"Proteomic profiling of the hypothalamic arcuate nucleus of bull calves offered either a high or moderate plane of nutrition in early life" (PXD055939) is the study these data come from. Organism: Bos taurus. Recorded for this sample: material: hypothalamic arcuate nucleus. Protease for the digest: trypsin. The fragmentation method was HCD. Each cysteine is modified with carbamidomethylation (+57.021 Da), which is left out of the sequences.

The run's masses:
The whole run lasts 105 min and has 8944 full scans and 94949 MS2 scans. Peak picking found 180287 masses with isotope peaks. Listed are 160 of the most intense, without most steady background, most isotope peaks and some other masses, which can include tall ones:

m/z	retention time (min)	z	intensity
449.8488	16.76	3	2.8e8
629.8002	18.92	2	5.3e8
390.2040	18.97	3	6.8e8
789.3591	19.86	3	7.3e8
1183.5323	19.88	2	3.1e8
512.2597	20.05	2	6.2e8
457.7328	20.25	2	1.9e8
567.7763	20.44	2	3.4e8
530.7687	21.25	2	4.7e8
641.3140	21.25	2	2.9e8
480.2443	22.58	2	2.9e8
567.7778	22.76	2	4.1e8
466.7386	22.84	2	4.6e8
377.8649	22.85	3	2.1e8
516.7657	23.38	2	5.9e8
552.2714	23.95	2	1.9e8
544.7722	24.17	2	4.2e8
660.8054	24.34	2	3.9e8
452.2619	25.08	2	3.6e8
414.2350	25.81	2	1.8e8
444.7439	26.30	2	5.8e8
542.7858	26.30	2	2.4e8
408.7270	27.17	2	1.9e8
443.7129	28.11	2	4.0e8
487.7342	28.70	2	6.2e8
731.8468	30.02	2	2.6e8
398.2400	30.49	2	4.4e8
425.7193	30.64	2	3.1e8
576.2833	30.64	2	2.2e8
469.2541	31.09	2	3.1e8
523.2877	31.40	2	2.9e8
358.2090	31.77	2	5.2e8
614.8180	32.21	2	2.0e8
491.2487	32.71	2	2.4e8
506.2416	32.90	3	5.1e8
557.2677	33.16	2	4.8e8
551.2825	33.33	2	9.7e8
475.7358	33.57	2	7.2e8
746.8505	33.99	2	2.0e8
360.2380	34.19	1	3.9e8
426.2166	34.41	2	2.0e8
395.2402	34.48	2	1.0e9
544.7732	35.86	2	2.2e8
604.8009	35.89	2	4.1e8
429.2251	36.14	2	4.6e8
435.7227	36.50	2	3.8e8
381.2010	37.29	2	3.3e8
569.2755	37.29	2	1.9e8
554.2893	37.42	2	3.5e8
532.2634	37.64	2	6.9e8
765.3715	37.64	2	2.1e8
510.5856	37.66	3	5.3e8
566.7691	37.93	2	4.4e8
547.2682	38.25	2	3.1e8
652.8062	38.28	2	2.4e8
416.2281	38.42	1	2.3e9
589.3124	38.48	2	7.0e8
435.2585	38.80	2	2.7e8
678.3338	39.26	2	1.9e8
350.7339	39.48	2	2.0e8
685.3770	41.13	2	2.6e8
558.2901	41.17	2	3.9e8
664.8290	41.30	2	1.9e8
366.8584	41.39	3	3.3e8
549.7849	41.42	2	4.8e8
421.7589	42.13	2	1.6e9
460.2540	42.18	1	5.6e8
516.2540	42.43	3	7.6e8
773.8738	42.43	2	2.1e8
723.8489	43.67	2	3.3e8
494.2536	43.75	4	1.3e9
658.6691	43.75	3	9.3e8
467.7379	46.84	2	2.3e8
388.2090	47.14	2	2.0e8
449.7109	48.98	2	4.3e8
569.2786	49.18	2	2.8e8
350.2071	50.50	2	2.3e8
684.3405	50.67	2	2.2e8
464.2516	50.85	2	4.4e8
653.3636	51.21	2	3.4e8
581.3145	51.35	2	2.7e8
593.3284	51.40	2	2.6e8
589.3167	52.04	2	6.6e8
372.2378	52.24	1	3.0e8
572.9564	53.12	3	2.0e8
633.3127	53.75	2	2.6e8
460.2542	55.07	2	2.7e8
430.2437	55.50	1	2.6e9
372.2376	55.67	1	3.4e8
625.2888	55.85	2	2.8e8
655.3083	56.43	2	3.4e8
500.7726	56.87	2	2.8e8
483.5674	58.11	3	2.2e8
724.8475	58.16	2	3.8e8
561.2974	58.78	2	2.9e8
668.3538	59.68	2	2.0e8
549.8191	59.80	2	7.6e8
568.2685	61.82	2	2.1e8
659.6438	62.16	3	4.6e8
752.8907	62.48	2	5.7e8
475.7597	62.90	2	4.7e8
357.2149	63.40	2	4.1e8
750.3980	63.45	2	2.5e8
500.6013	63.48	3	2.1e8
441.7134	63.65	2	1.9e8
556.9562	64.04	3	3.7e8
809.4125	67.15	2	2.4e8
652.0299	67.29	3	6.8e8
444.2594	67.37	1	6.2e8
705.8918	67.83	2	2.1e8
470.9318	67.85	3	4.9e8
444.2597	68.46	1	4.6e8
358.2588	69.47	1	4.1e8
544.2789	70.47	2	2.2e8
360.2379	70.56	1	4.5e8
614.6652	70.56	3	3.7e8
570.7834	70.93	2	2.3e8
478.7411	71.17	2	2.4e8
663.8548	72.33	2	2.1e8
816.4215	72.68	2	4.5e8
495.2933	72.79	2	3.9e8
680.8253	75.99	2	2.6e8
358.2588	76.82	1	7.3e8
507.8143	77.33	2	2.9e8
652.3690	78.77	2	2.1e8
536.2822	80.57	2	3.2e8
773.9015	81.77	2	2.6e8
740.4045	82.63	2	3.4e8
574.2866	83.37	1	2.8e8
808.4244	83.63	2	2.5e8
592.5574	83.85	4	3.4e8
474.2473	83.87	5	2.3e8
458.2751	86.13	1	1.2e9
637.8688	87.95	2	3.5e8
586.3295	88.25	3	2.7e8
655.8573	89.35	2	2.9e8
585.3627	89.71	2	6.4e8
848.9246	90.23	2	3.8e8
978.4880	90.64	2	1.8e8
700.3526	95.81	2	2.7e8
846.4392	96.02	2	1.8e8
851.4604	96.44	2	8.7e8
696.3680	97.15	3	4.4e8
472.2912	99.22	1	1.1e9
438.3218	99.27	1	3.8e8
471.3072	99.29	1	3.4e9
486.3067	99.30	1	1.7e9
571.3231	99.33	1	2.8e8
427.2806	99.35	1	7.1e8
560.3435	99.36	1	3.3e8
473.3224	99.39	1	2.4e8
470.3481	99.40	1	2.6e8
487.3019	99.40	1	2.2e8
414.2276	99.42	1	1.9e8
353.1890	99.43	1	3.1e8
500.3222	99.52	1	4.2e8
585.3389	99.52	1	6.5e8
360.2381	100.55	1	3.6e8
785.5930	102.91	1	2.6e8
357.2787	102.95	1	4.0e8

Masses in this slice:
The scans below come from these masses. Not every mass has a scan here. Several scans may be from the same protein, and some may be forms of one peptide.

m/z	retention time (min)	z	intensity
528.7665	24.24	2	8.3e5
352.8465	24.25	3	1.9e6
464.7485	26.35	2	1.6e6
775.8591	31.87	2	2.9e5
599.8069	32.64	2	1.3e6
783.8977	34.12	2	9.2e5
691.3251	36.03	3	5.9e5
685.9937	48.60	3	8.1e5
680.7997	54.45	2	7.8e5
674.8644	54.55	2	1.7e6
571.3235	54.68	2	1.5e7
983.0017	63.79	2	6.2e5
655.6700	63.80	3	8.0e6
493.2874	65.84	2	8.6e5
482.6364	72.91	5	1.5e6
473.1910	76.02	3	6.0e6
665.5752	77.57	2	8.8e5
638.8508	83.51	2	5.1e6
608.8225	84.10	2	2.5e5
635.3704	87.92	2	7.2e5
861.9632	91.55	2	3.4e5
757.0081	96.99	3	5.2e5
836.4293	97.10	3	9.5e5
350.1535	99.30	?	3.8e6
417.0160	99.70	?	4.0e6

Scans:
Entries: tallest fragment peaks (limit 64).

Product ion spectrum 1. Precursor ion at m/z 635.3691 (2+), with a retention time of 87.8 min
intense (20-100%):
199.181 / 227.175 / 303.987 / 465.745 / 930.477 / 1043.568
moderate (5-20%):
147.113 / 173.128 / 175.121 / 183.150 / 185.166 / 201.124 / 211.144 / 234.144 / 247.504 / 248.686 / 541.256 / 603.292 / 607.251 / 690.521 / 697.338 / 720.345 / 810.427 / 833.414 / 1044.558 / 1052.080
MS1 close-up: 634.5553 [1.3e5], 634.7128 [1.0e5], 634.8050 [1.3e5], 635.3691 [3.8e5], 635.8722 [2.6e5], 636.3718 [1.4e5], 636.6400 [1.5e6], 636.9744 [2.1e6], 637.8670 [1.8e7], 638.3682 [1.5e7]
Sequence: IIIPLIEEDSK
Certainty: secure
From: Dual specificity calcium/calmodulin-dependent 3',5'-cyclic nucleotide phosphodiesterase 1A (PDE1A, P14100)
Peaks accounted for: 147.113 = y1 | 183.150 = internal IP-CO | 199.181 = a2 | 211.144 = internal IP | 227.175 = b2 | 234.144 = y2 | 465.745 = y8(2+) | 607.251 = y5 | 697.338 = internal PLIEED | 720.345 = y6 | 833.414 = y7 | 930.477 = y8 | 1043.568 = y9

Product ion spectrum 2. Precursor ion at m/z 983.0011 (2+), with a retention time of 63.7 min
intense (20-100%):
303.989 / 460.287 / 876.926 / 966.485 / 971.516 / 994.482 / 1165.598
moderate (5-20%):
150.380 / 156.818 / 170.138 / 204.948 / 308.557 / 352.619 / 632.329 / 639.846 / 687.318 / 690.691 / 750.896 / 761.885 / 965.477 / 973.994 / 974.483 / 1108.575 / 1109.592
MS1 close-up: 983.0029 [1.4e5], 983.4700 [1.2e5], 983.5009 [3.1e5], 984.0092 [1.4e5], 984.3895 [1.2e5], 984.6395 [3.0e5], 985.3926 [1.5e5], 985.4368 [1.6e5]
Sequence: VLTEEDIGHPEIGDAITR
Certainty: probable
From: Farnesyl pyrophosphate synthase (FDPS, Q8WMY2)
Peaks accounted for: 460.287 = y4 | 632.329 = y6 | 639.846 = y12(2+) | 687.318 = b6 | 761.885 = y14(2+) | 876.926 = y16(2+) | 966.485 = a9 | 971.516 = y9 | 973.994 = precursor-H2O(2+) | 974.483 = precursor-NH3(2+) | 994.482 = b9 | 1108.575 = y10 | 1165.598 = y11

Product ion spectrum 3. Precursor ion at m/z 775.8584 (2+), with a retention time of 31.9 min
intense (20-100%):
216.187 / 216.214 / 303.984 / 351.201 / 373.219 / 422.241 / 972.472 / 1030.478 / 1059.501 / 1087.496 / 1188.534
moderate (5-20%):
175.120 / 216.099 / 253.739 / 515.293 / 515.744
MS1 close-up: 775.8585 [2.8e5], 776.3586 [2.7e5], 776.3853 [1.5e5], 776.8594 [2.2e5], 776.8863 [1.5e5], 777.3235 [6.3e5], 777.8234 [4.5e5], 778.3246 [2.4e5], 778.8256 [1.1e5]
Sequence: AGSFTGPSDSEAAPTR
Certainty: probable
From: Centrosomal protein 170B (CEP170B, G3X6H0)
Peaks accounted for: 175.120 = y1 | 216.099 = b3 | 373.219 = y3 | 515.293 = y5 | 515.744 = y10(2+) | 1030.478 = y10 | 1087.496 = y11 | 1188.534 = y12

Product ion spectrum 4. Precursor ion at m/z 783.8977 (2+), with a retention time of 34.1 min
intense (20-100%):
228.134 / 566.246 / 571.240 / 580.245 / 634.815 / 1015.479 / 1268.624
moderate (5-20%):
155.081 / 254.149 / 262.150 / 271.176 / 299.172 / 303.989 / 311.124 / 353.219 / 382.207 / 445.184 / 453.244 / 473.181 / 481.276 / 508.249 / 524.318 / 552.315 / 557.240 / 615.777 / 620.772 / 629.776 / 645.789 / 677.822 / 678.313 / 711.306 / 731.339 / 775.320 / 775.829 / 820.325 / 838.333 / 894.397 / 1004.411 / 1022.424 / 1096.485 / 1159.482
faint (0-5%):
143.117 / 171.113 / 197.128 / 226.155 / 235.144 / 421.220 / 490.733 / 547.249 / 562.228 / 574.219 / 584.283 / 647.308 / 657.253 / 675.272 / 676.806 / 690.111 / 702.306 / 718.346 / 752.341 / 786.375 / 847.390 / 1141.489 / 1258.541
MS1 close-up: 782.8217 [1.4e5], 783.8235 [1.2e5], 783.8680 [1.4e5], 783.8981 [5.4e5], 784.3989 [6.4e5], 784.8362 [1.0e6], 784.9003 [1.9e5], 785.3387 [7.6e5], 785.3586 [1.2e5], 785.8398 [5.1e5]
Sequence: VAGAPGVPAEASGEQAR
Certainty: secure
From: Centrosomal protein 170B (CEP170B, G3X6H0)
Peaks accounted for: 143.117 = a2 | 171.113 = b2 | 228.134 = b3 | 254.149 = internal PGV | 271.176 = a4 | 299.172 = b4 | 453.244 = b6 | 508.249 = y10(2+) | 524.318 = a7 | 552.315 = b7 | 634.815 = y13(2+) | 647.308 = y6 | 718.346 = y7 | 847.390 = y8 | 1015.479 = y10 | 1268.624 = y13

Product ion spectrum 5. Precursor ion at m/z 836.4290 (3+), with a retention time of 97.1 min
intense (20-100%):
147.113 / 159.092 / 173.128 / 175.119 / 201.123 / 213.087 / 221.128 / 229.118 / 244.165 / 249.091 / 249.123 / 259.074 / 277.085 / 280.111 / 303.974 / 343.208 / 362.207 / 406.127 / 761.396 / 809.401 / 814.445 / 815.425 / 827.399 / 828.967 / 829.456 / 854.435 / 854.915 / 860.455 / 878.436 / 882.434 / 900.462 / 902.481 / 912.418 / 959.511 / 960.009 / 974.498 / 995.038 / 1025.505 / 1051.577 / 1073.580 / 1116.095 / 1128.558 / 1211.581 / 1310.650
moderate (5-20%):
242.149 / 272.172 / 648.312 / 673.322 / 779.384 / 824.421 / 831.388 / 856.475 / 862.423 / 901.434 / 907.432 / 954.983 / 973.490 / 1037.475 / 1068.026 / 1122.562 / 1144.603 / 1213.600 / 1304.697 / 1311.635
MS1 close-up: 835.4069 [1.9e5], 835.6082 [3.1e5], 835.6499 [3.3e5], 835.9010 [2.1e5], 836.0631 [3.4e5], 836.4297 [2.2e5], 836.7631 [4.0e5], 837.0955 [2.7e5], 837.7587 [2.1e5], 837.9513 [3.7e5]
Sequence: M[Oxidation]EEIANFPVRPSDVWIVTYPK
Certainty: probable
From: Sulfotransferase (SULT4A1, Q17QV7)
Peaks accounted for: 147.113 = y1 | 159.092 = imm. W | 213.087 = b2-CH4SO | 244.165 = y2 | 249.091 = a2 | 259.074 = b2-H2O | 277.085 = b2 | 406.127 = b3 | 828.967 = y14(2+) | 902.481 = y15(2+) | 959.511 = y16(2+) | 960.009 = y16(2+) 13C | 995.038 = y17(2+) | 1051.577 = y18(2+) | 1116.095 = y19(2+) | 1304.697 = y11

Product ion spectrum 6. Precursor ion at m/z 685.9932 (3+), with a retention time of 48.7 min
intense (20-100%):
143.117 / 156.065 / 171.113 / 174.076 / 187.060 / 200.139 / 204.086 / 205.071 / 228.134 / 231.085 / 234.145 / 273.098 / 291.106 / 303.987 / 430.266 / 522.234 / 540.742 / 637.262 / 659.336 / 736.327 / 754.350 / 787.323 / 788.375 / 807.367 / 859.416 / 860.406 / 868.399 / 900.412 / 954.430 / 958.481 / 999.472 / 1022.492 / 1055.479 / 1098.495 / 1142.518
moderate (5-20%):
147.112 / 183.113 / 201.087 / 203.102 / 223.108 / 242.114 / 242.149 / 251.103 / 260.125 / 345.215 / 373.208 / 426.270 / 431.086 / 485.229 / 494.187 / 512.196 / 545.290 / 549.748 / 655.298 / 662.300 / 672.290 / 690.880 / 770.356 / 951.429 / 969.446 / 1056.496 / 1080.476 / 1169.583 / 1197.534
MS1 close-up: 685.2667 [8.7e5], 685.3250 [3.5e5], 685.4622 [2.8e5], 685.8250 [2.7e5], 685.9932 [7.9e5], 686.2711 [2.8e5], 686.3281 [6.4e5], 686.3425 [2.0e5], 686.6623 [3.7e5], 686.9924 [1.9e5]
Sequence: AVSMHEVNTEVAENDPVSK
Certainty: secure
From: Sodium/calcium exchanger 1 (SLC8A1, P48765)
Peaks accounted for: 143.117 = a2 | 147.112 = y1 | 171.113 = b2 | 234.145 = y2 | 430.266 = y4 | 485.229 = b9(2+) | 540.742 = b10-H2O(2+) | 545.290 = y5 | 549.748 = b10(2+) | 655.298 = b6 | 659.336 = y6 | 754.350 = b7 | 770.356 = y7-H2O | 788.375 = y7 | 859.416 = y8 | 868.399 = b8 | 951.429 = b9-H2O | 958.481 = y9 | 969.446 = b9 | 1080.476 = b10-H2O | 1098.495 = b10

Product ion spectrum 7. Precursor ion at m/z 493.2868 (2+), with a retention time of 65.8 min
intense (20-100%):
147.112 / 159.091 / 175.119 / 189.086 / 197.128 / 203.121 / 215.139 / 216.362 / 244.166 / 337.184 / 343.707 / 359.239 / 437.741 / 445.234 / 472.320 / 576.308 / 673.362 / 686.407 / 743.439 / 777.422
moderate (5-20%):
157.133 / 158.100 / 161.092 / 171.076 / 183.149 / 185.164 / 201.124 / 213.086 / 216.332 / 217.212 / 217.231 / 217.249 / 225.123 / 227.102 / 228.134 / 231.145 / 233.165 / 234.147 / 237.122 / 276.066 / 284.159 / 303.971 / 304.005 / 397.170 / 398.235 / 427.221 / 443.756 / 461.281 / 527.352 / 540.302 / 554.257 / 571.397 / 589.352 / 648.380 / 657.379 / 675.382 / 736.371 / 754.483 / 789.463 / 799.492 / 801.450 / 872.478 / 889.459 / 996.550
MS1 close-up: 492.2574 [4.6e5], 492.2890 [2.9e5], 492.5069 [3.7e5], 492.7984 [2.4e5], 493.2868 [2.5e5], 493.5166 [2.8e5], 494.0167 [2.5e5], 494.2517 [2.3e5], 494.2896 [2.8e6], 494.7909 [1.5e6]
Sequence: EIGDVLLAR
Certainty: secure
From: Rho guanine nucleotide exchange factor 1 (ARHGEF1, A0AAA9TE39)
Peaks accounted for: 175.119 = y1 | 215.139 = a2 | 225.123 = b2-H2O | 343.707 = y6(2+) | 359.239 = y3 | 397.170 = b4-H2O | 472.320 = y4 | 571.397 = y5 | 686.407 = y6 | 743.439 = y7

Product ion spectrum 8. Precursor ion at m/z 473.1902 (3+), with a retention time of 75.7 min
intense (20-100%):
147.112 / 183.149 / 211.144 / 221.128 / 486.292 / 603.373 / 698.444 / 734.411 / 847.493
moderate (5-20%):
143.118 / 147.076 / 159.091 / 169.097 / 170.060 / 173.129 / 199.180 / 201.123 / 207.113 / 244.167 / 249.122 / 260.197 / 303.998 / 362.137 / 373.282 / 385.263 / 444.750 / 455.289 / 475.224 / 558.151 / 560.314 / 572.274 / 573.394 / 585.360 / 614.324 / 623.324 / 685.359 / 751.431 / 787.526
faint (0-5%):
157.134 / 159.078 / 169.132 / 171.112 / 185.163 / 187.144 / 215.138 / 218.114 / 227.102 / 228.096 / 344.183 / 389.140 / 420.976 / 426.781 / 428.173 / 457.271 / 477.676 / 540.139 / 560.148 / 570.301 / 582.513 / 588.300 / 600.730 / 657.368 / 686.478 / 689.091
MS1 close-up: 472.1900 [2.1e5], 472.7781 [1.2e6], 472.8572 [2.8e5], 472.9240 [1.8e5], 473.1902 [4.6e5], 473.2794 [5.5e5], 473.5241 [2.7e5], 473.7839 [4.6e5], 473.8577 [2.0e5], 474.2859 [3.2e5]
Sequence: no confident match

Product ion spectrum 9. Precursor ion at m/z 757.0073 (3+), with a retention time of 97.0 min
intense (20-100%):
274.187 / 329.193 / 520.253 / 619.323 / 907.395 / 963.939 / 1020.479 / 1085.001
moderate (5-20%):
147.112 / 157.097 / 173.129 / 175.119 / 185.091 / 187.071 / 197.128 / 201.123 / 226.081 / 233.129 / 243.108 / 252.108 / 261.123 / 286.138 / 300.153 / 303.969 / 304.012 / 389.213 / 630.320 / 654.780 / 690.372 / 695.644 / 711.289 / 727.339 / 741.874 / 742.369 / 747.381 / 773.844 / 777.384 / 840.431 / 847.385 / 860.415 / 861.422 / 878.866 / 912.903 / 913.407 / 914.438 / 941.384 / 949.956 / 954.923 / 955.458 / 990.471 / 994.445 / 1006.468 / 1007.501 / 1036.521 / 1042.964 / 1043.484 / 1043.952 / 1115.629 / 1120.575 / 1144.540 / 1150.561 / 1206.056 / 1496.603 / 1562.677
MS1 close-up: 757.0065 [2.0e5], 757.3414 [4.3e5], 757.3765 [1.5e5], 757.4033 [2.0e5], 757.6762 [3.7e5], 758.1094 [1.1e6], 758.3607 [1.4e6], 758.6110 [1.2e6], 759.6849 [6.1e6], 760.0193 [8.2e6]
Sequence: PSPYMFECITEHFSVDPGR
Certainty: secure
From: Chronophin (PDXP, Q3ZBF9)
Peaks accounted for: 157.097 = a2 | 175.119 = y1 | 185.091 = b2 | 329.193 = y3 | 630.320 = y6 | 695.644 = y17(3+) | 773.844 = y13(2+) | 777.384 = y7 | 847.385 = y14(2+) | 912.903 = y15(2+) | 913.407 = b15(2+) | 914.438 = y8 | 994.445 = y16(2+) | 1042.964 = y17(2+) | 1043.484 = y9 | 1144.540 = y10

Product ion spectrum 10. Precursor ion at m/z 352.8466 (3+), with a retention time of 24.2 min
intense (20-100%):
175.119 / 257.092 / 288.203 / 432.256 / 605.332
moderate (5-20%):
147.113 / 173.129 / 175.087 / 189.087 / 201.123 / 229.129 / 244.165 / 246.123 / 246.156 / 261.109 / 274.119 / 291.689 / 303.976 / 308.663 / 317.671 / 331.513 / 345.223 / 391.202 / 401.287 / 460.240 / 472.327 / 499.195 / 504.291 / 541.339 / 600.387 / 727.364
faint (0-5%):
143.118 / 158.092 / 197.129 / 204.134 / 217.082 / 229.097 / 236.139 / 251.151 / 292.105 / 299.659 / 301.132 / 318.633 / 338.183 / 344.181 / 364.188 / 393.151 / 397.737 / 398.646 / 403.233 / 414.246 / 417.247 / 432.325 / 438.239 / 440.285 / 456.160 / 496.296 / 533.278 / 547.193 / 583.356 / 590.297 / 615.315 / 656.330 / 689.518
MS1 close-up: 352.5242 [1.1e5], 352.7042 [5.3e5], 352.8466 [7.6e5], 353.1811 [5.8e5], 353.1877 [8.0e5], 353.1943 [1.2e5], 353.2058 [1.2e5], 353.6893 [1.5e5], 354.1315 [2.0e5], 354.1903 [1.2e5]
Sequence: LSEACAHLR
Certainty: probable
Runners-up: M[Oxidation]DGHQALLR [outside chance]
Another sequence also explains some of the peaks.
From: Chronophin (PDXP, Q3ZBF9)
Peaks accounted for under the best match: 158.092 = y1-NH3 | 173.129 = a2 | 175.119 = y1 | 201.123 = b2 | 288.203 = y2 | 364.188 = y6(2+) | 496.296 = y4 | 656.330 = y5 | 727.364 = y6

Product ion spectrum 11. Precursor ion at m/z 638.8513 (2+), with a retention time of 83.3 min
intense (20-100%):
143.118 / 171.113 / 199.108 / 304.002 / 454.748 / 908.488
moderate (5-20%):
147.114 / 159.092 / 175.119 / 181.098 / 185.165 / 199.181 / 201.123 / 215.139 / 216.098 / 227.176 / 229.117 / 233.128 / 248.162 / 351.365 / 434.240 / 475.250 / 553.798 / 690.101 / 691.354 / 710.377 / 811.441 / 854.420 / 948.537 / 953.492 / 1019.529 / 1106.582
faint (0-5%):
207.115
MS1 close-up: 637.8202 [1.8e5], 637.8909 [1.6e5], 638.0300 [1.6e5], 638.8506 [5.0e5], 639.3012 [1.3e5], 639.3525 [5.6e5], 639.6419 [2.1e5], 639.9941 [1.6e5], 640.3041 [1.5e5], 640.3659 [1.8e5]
Sequence: GLPTPTLYWTK
Certainty: secure
From: Basal cell adhesion molecule (BCAM, Q9MZ08)
Peaks accounted for: 143.118 = a2 | 147.114 = y1 | 159.092 = imm. W | 171.113 = b2 | 181.098 = internal PT-H2O | 199.108 = internal PT | 215.139 = internal TL | 248.162 = y2 | 434.240 = y3 | 454.748 = y7(2+) | 553.798 = y9(2+) | 710.377 = y5 | 811.441 = y6 | 908.488 = y7 | 1106.582 = y9

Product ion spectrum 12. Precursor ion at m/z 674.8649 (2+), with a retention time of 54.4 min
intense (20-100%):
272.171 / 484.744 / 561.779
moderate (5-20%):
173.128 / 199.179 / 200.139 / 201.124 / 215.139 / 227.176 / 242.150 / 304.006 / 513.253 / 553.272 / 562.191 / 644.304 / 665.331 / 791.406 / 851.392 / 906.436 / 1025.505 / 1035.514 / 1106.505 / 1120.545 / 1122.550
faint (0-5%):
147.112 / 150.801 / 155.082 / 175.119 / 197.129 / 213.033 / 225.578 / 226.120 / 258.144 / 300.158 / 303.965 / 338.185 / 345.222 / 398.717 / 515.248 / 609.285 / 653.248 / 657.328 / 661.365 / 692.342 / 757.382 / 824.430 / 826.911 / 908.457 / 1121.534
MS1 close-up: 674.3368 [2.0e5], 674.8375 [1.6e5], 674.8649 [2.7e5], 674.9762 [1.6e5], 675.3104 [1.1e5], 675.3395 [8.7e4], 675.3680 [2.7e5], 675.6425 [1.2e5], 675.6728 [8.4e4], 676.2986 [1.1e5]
Sequence: LIPGPNLENEPR
Certainty: secure
From: Protein GOLM2 (GOLM2, A2VE10)
Peaks accounted for: 155.082 = internal PG | 175.119 = y1 | 199.179 = a2 | 227.176 = b2 | 272.171 = y2 | 484.744 = y8(2+) | 513.253 = y9(2+) | 553.272 = y10-NH3(2+) | 561.779 = y10(2+) | 644.304 = y5 | 757.382 = y6 | 1025.505 = y9 | 1122.550 = y10

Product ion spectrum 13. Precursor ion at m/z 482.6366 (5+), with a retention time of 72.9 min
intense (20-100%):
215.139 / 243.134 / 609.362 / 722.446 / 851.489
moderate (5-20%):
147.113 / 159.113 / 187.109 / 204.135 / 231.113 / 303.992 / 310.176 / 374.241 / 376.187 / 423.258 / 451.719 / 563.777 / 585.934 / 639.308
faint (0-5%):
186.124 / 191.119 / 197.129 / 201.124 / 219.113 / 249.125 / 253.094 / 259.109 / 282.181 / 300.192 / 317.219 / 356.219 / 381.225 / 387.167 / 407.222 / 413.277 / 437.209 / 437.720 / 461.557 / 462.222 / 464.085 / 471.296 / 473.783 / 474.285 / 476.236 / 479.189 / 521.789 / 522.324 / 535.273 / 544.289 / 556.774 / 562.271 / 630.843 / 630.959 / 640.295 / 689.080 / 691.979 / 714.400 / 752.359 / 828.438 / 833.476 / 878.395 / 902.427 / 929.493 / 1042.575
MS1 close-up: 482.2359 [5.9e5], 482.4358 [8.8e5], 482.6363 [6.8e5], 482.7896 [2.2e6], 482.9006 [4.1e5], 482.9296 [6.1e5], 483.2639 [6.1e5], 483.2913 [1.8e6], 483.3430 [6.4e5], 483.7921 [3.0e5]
Sequence: LELCFLRWEEDECGAALLGK
Certainty: uncertain
From: Fibrillin 3 (FBN3, F1MZD0), if the peptide is right
Peaks accounted for: 147.113 = y1 | 159.113 = y3(2+) | 186.124 = y2-H2O | 187.109 = y2-NH3 | 204.135 = y2 | 215.139 = a2 | 243.134 = b2 | 300.192 = y3-NH3 | 317.219 = y3 | 356.219 = b3 | 413.277 = y4-NH3
Looks chimeric with: LELSVLYK [z=2] - 310.176 = y2 | 423.258 = y3 | 609.362 = y5 | 722.446 = y6 | 851.489 = y7

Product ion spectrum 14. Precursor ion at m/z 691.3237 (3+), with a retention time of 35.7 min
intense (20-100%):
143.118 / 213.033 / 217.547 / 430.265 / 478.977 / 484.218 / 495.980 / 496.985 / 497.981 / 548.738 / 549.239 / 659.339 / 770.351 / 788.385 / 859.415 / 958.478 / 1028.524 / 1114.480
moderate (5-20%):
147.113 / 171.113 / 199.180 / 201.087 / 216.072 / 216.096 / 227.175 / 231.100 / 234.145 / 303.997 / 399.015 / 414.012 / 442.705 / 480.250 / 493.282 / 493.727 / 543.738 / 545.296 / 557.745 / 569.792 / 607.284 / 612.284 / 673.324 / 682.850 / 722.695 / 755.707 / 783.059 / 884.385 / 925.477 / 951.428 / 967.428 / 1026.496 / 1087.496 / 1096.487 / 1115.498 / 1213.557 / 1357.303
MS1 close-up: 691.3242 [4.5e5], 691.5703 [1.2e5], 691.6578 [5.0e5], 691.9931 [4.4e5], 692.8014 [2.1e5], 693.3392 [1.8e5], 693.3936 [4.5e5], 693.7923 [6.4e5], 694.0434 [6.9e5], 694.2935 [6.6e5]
Compared with scan 6, this peptide measures about 15.99 Da heavier. Shared peaks include scan 6's y1, y2, y4, y5, y6, y7, y8 and y9. Shifted by that mass, divided by the ion's charge: scan 6's b7 to 770.351, b8 to 884.385, b10 to 1114.480, b10(2+) to 557.745.
Sequence: AVSM[Oxidation]HEVNTEVAENDPVSK
Certainty: secure
From: Sodium/calcium exchanger 1 (SLC8A1, P48765)
Peaks accounted for: 143.118 = a2 | 147.113 = y1 | 171.113 = b2 | 201.087 = internal AE | 216.096 = internal NT | 234.145 = y2 | 430.265 = y4 | 442.705 = b8(2+) | 484.218 = b9-H2O(2+) | 545.296 = y5 | 548.738 = b10-H2O(2+) | 549.239 = b10-NH3(2+) | 557.745 = b10(2+) | 607.284 = b11(2+) | 659.339 = y6 | 770.351 = b7 | 788.385 = y7 | 859.415 = y8 | 884.385 = b8 | 951.428 = y17(2+) | 958.478 = y9 | 967.428 = b9-H2O | 1096.487 = b10-H2O | 1114.480 = b10 | 1213.557 = b11

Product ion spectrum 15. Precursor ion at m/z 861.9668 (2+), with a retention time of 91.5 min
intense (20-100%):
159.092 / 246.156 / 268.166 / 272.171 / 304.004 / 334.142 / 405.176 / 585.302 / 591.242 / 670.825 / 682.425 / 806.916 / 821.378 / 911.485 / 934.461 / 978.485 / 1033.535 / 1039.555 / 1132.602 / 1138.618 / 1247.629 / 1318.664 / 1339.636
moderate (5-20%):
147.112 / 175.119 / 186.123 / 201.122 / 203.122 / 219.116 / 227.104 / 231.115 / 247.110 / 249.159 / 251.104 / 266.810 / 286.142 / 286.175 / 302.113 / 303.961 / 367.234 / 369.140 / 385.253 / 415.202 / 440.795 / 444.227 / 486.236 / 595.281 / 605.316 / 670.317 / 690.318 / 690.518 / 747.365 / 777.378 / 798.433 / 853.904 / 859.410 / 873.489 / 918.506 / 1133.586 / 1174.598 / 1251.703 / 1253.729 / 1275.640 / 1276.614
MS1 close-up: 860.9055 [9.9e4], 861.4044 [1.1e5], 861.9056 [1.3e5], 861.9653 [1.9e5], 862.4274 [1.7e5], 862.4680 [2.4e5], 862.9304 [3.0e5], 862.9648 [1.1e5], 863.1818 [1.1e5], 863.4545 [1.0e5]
Sequence: VADWLVQNDPSLLPR
Certainty: secure
From: Centrosomal protein 170B (CEP170B, G3X6H0)
Peaks accounted for: 159.092 = imm. W | 175.119 = y1 | 272.171 = y2 | 286.142 = b3 | 385.253 = y3 | 486.236 = internal ADWL | 585.302 = b5 | 682.425 = y6 | 911.485 = y8 | 1039.555 = y9 | 1138.618 = y10 | 1251.703 = y11

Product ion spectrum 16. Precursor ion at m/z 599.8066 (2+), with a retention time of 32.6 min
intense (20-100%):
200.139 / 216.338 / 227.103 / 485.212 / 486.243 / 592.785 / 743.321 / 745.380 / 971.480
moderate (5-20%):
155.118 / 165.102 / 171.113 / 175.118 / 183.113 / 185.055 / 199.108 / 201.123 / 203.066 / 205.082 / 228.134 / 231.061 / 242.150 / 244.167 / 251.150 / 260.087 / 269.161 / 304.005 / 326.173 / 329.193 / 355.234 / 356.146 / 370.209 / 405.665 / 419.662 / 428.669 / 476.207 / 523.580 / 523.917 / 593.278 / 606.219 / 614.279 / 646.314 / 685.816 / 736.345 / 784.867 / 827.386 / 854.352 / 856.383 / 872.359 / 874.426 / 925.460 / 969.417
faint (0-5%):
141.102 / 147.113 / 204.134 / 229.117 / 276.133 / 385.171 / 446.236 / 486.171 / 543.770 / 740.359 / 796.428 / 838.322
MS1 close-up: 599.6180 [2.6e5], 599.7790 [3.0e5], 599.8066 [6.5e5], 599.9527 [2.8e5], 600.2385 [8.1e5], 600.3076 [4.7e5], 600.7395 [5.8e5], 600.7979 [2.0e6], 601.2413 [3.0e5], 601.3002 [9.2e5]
Sequence: NIPEVAENGAGK
Certainty: secure
From: Protein GOLM2 (GOLM2, A2VE10)
Peaks accounted for: 147.113 = y1 | 200.139 = a2 | 204.134 = y2 | 228.134 = b2 | 326.173 = internal PEV | 446.236 = y5 | 486.243 = y10(2+) | 646.314 = y7 | 736.345 = b7-NH3 | 745.380 = y8 | 874.426 = y9 | 971.480 = y10
Looks chimeric with: DDPEEEDTHL [z=2] - 231.061 = b2 | 269.161 = y2 | 370.209 = y3 | 614.279 = y5 | 743.321 = y6 | 872.359 = y7 | 969.417 = y8

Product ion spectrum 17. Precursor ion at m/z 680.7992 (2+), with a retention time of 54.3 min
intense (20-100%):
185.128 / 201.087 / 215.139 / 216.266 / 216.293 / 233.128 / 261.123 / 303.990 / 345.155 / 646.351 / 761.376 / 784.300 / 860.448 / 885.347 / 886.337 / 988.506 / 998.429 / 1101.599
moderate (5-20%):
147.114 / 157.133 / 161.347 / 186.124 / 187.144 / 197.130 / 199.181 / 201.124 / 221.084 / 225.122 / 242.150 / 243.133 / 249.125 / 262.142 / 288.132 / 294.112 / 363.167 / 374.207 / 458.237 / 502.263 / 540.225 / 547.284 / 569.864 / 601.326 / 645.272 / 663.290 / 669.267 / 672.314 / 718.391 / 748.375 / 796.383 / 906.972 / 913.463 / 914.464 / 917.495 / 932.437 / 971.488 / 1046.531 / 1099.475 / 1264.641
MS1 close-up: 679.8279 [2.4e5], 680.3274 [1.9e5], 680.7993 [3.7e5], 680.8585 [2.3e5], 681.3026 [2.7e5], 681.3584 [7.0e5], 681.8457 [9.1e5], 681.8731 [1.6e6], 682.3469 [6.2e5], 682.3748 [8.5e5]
Sequence: GGFTITDEYDDK
Certainty: secure
From: a variant or close relative of Sodium/calcium exchanger 1 (SLC8A1, P48765)
Peaks accounted for: 147.114 = y1 | 262.142 = y2 | 345.155 = b4-H2O | 363.167 = b4 | 458.237 = b5-H2O | 540.225 = y4 | 669.267 = y5 | 784.300 = y6 | 885.347 = y7 | 998.429 = y8 | 1099.475 = b10

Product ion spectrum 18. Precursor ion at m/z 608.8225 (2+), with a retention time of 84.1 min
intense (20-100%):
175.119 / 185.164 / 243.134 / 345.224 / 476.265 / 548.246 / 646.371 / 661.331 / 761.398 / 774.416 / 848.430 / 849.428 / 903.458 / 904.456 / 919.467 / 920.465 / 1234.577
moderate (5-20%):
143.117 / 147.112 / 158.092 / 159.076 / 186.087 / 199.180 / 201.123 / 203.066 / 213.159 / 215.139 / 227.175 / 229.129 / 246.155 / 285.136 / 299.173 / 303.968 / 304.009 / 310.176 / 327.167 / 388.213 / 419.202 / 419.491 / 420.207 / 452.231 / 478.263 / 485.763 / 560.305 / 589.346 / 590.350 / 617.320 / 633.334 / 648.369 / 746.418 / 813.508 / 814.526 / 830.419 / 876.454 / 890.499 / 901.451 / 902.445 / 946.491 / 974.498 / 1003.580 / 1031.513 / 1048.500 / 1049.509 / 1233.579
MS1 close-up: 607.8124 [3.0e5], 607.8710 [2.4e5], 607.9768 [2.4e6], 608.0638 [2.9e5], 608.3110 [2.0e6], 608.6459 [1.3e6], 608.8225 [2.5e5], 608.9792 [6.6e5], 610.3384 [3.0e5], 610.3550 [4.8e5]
Sequence: no reliable match

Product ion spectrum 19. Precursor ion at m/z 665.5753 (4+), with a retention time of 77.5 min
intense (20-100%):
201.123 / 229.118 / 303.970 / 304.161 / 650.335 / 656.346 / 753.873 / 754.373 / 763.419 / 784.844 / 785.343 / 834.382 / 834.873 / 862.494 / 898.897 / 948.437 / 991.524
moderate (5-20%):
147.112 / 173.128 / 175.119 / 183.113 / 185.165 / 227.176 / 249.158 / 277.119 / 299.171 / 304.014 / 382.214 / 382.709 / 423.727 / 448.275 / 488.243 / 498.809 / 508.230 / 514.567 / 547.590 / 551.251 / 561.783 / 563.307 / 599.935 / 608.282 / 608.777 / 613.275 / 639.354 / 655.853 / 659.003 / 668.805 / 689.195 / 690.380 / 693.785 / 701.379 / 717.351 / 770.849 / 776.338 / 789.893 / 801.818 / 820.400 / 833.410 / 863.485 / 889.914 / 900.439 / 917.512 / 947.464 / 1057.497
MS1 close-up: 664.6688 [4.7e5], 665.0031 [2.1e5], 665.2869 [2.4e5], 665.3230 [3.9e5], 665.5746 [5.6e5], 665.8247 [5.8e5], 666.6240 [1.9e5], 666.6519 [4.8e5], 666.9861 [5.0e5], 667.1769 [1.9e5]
Sequence: no peptide assigned

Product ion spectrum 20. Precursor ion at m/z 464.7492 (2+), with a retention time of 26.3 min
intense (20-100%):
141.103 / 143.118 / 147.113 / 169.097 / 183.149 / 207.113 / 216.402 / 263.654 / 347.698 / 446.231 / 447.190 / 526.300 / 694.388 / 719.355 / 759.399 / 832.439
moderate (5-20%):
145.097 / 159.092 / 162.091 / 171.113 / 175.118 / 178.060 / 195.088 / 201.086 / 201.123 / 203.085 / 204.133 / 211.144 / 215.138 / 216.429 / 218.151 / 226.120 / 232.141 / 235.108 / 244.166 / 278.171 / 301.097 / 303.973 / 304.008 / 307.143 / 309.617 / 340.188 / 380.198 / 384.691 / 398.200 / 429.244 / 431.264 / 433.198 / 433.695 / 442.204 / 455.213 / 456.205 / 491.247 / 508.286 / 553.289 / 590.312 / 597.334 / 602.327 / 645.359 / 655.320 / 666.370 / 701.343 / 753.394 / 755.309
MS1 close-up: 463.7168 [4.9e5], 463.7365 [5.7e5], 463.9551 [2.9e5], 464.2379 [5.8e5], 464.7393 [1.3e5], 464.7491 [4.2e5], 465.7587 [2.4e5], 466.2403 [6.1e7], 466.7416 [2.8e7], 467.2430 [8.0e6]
Sequence: FSPAPPANK
Certainty: secure
From: Pseudouridine 5'-phosphatase (PUDP, A0AAA9S7Z9)
Peaks accounted for: 147.113 = y1 | 207.113 = a2 | 235.108 = b2 | 263.654 = y5(2+) | 347.698 = y7(2+) | 429.244 = y4 | 526.300 = y5 | 597.334 = y6 | 694.388 = y7

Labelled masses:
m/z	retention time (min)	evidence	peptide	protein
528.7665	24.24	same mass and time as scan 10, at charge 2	LSEACAHLR	PDXP
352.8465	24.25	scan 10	LSEACAHLR	PDXP
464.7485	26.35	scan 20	FSPAPPANK	PUDP
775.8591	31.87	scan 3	AGSFTGPSDSEAAPTR	CEP170B
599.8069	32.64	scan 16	NIPEVAENGAGK	GOLM2
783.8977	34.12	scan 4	VAGAPGVPAEASGEQAR	CEP170B
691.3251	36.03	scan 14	AVSM[Oxidation]HEVNTEVAENDPVSK	SLC8A1
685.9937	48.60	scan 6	AVSMHEVNTEVAENDPVSK	SLC8A1
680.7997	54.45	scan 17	GGFTITDEYDDK	a variant or close relative of SLC8A1
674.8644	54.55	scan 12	LIPGPNLENEPR	GOLM2
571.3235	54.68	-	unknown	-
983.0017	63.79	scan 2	VLTEEDIGHPEIGDAITR	FDPS
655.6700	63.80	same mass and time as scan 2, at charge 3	VLTEEDIGHPEIGDAITR	FDPS
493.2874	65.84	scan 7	EIGDVLLAR	ARHGEF1
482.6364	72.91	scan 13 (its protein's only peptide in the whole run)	LELCFLRWEEDECGAALLGK (uncertain)	FBN3, if the peptide is right (rests on one peptide)
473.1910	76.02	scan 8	unknown	-
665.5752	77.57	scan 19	unknown	-
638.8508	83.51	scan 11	GLPTPTLYWTK	BCAM
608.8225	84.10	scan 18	unknown	-
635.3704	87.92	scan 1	IIIPLIEEDSK	PDE1A
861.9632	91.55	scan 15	VADWLVQNDPSLLPR	CEP170B
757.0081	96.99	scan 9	PSPYMFECITEHFSVDPGR	PDXP
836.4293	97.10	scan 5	M[Oxidation]EEIANFPVRPSDVWIVTYPK	SULT4A1
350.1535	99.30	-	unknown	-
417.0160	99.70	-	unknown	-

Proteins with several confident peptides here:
- Scans 3, 4 and 15: 3 peptides of Centrosomal protein 170B (CEP170B, G3X6H0). These scans cover residues 348-362, 403-419 and 1227-1242 of its 1635 residues.
- Scans 6, 14 and 17: 2 peptides of Sodium/calcium exchanger 1 (SLC8A1, P48765) or of its close relatives.
- Scans 9 and 10: 2 peptides of Chronophin (PDXP, Q3ZBF9). These scans cover residues 159-167 and 214-232 of its 296 residues.
- Scans 12 and 16: 2 peptides of Protein GOLM2 (GOLM2, A2VE10). These scans cover residues 216-227 and 324-335 of its 380 residues.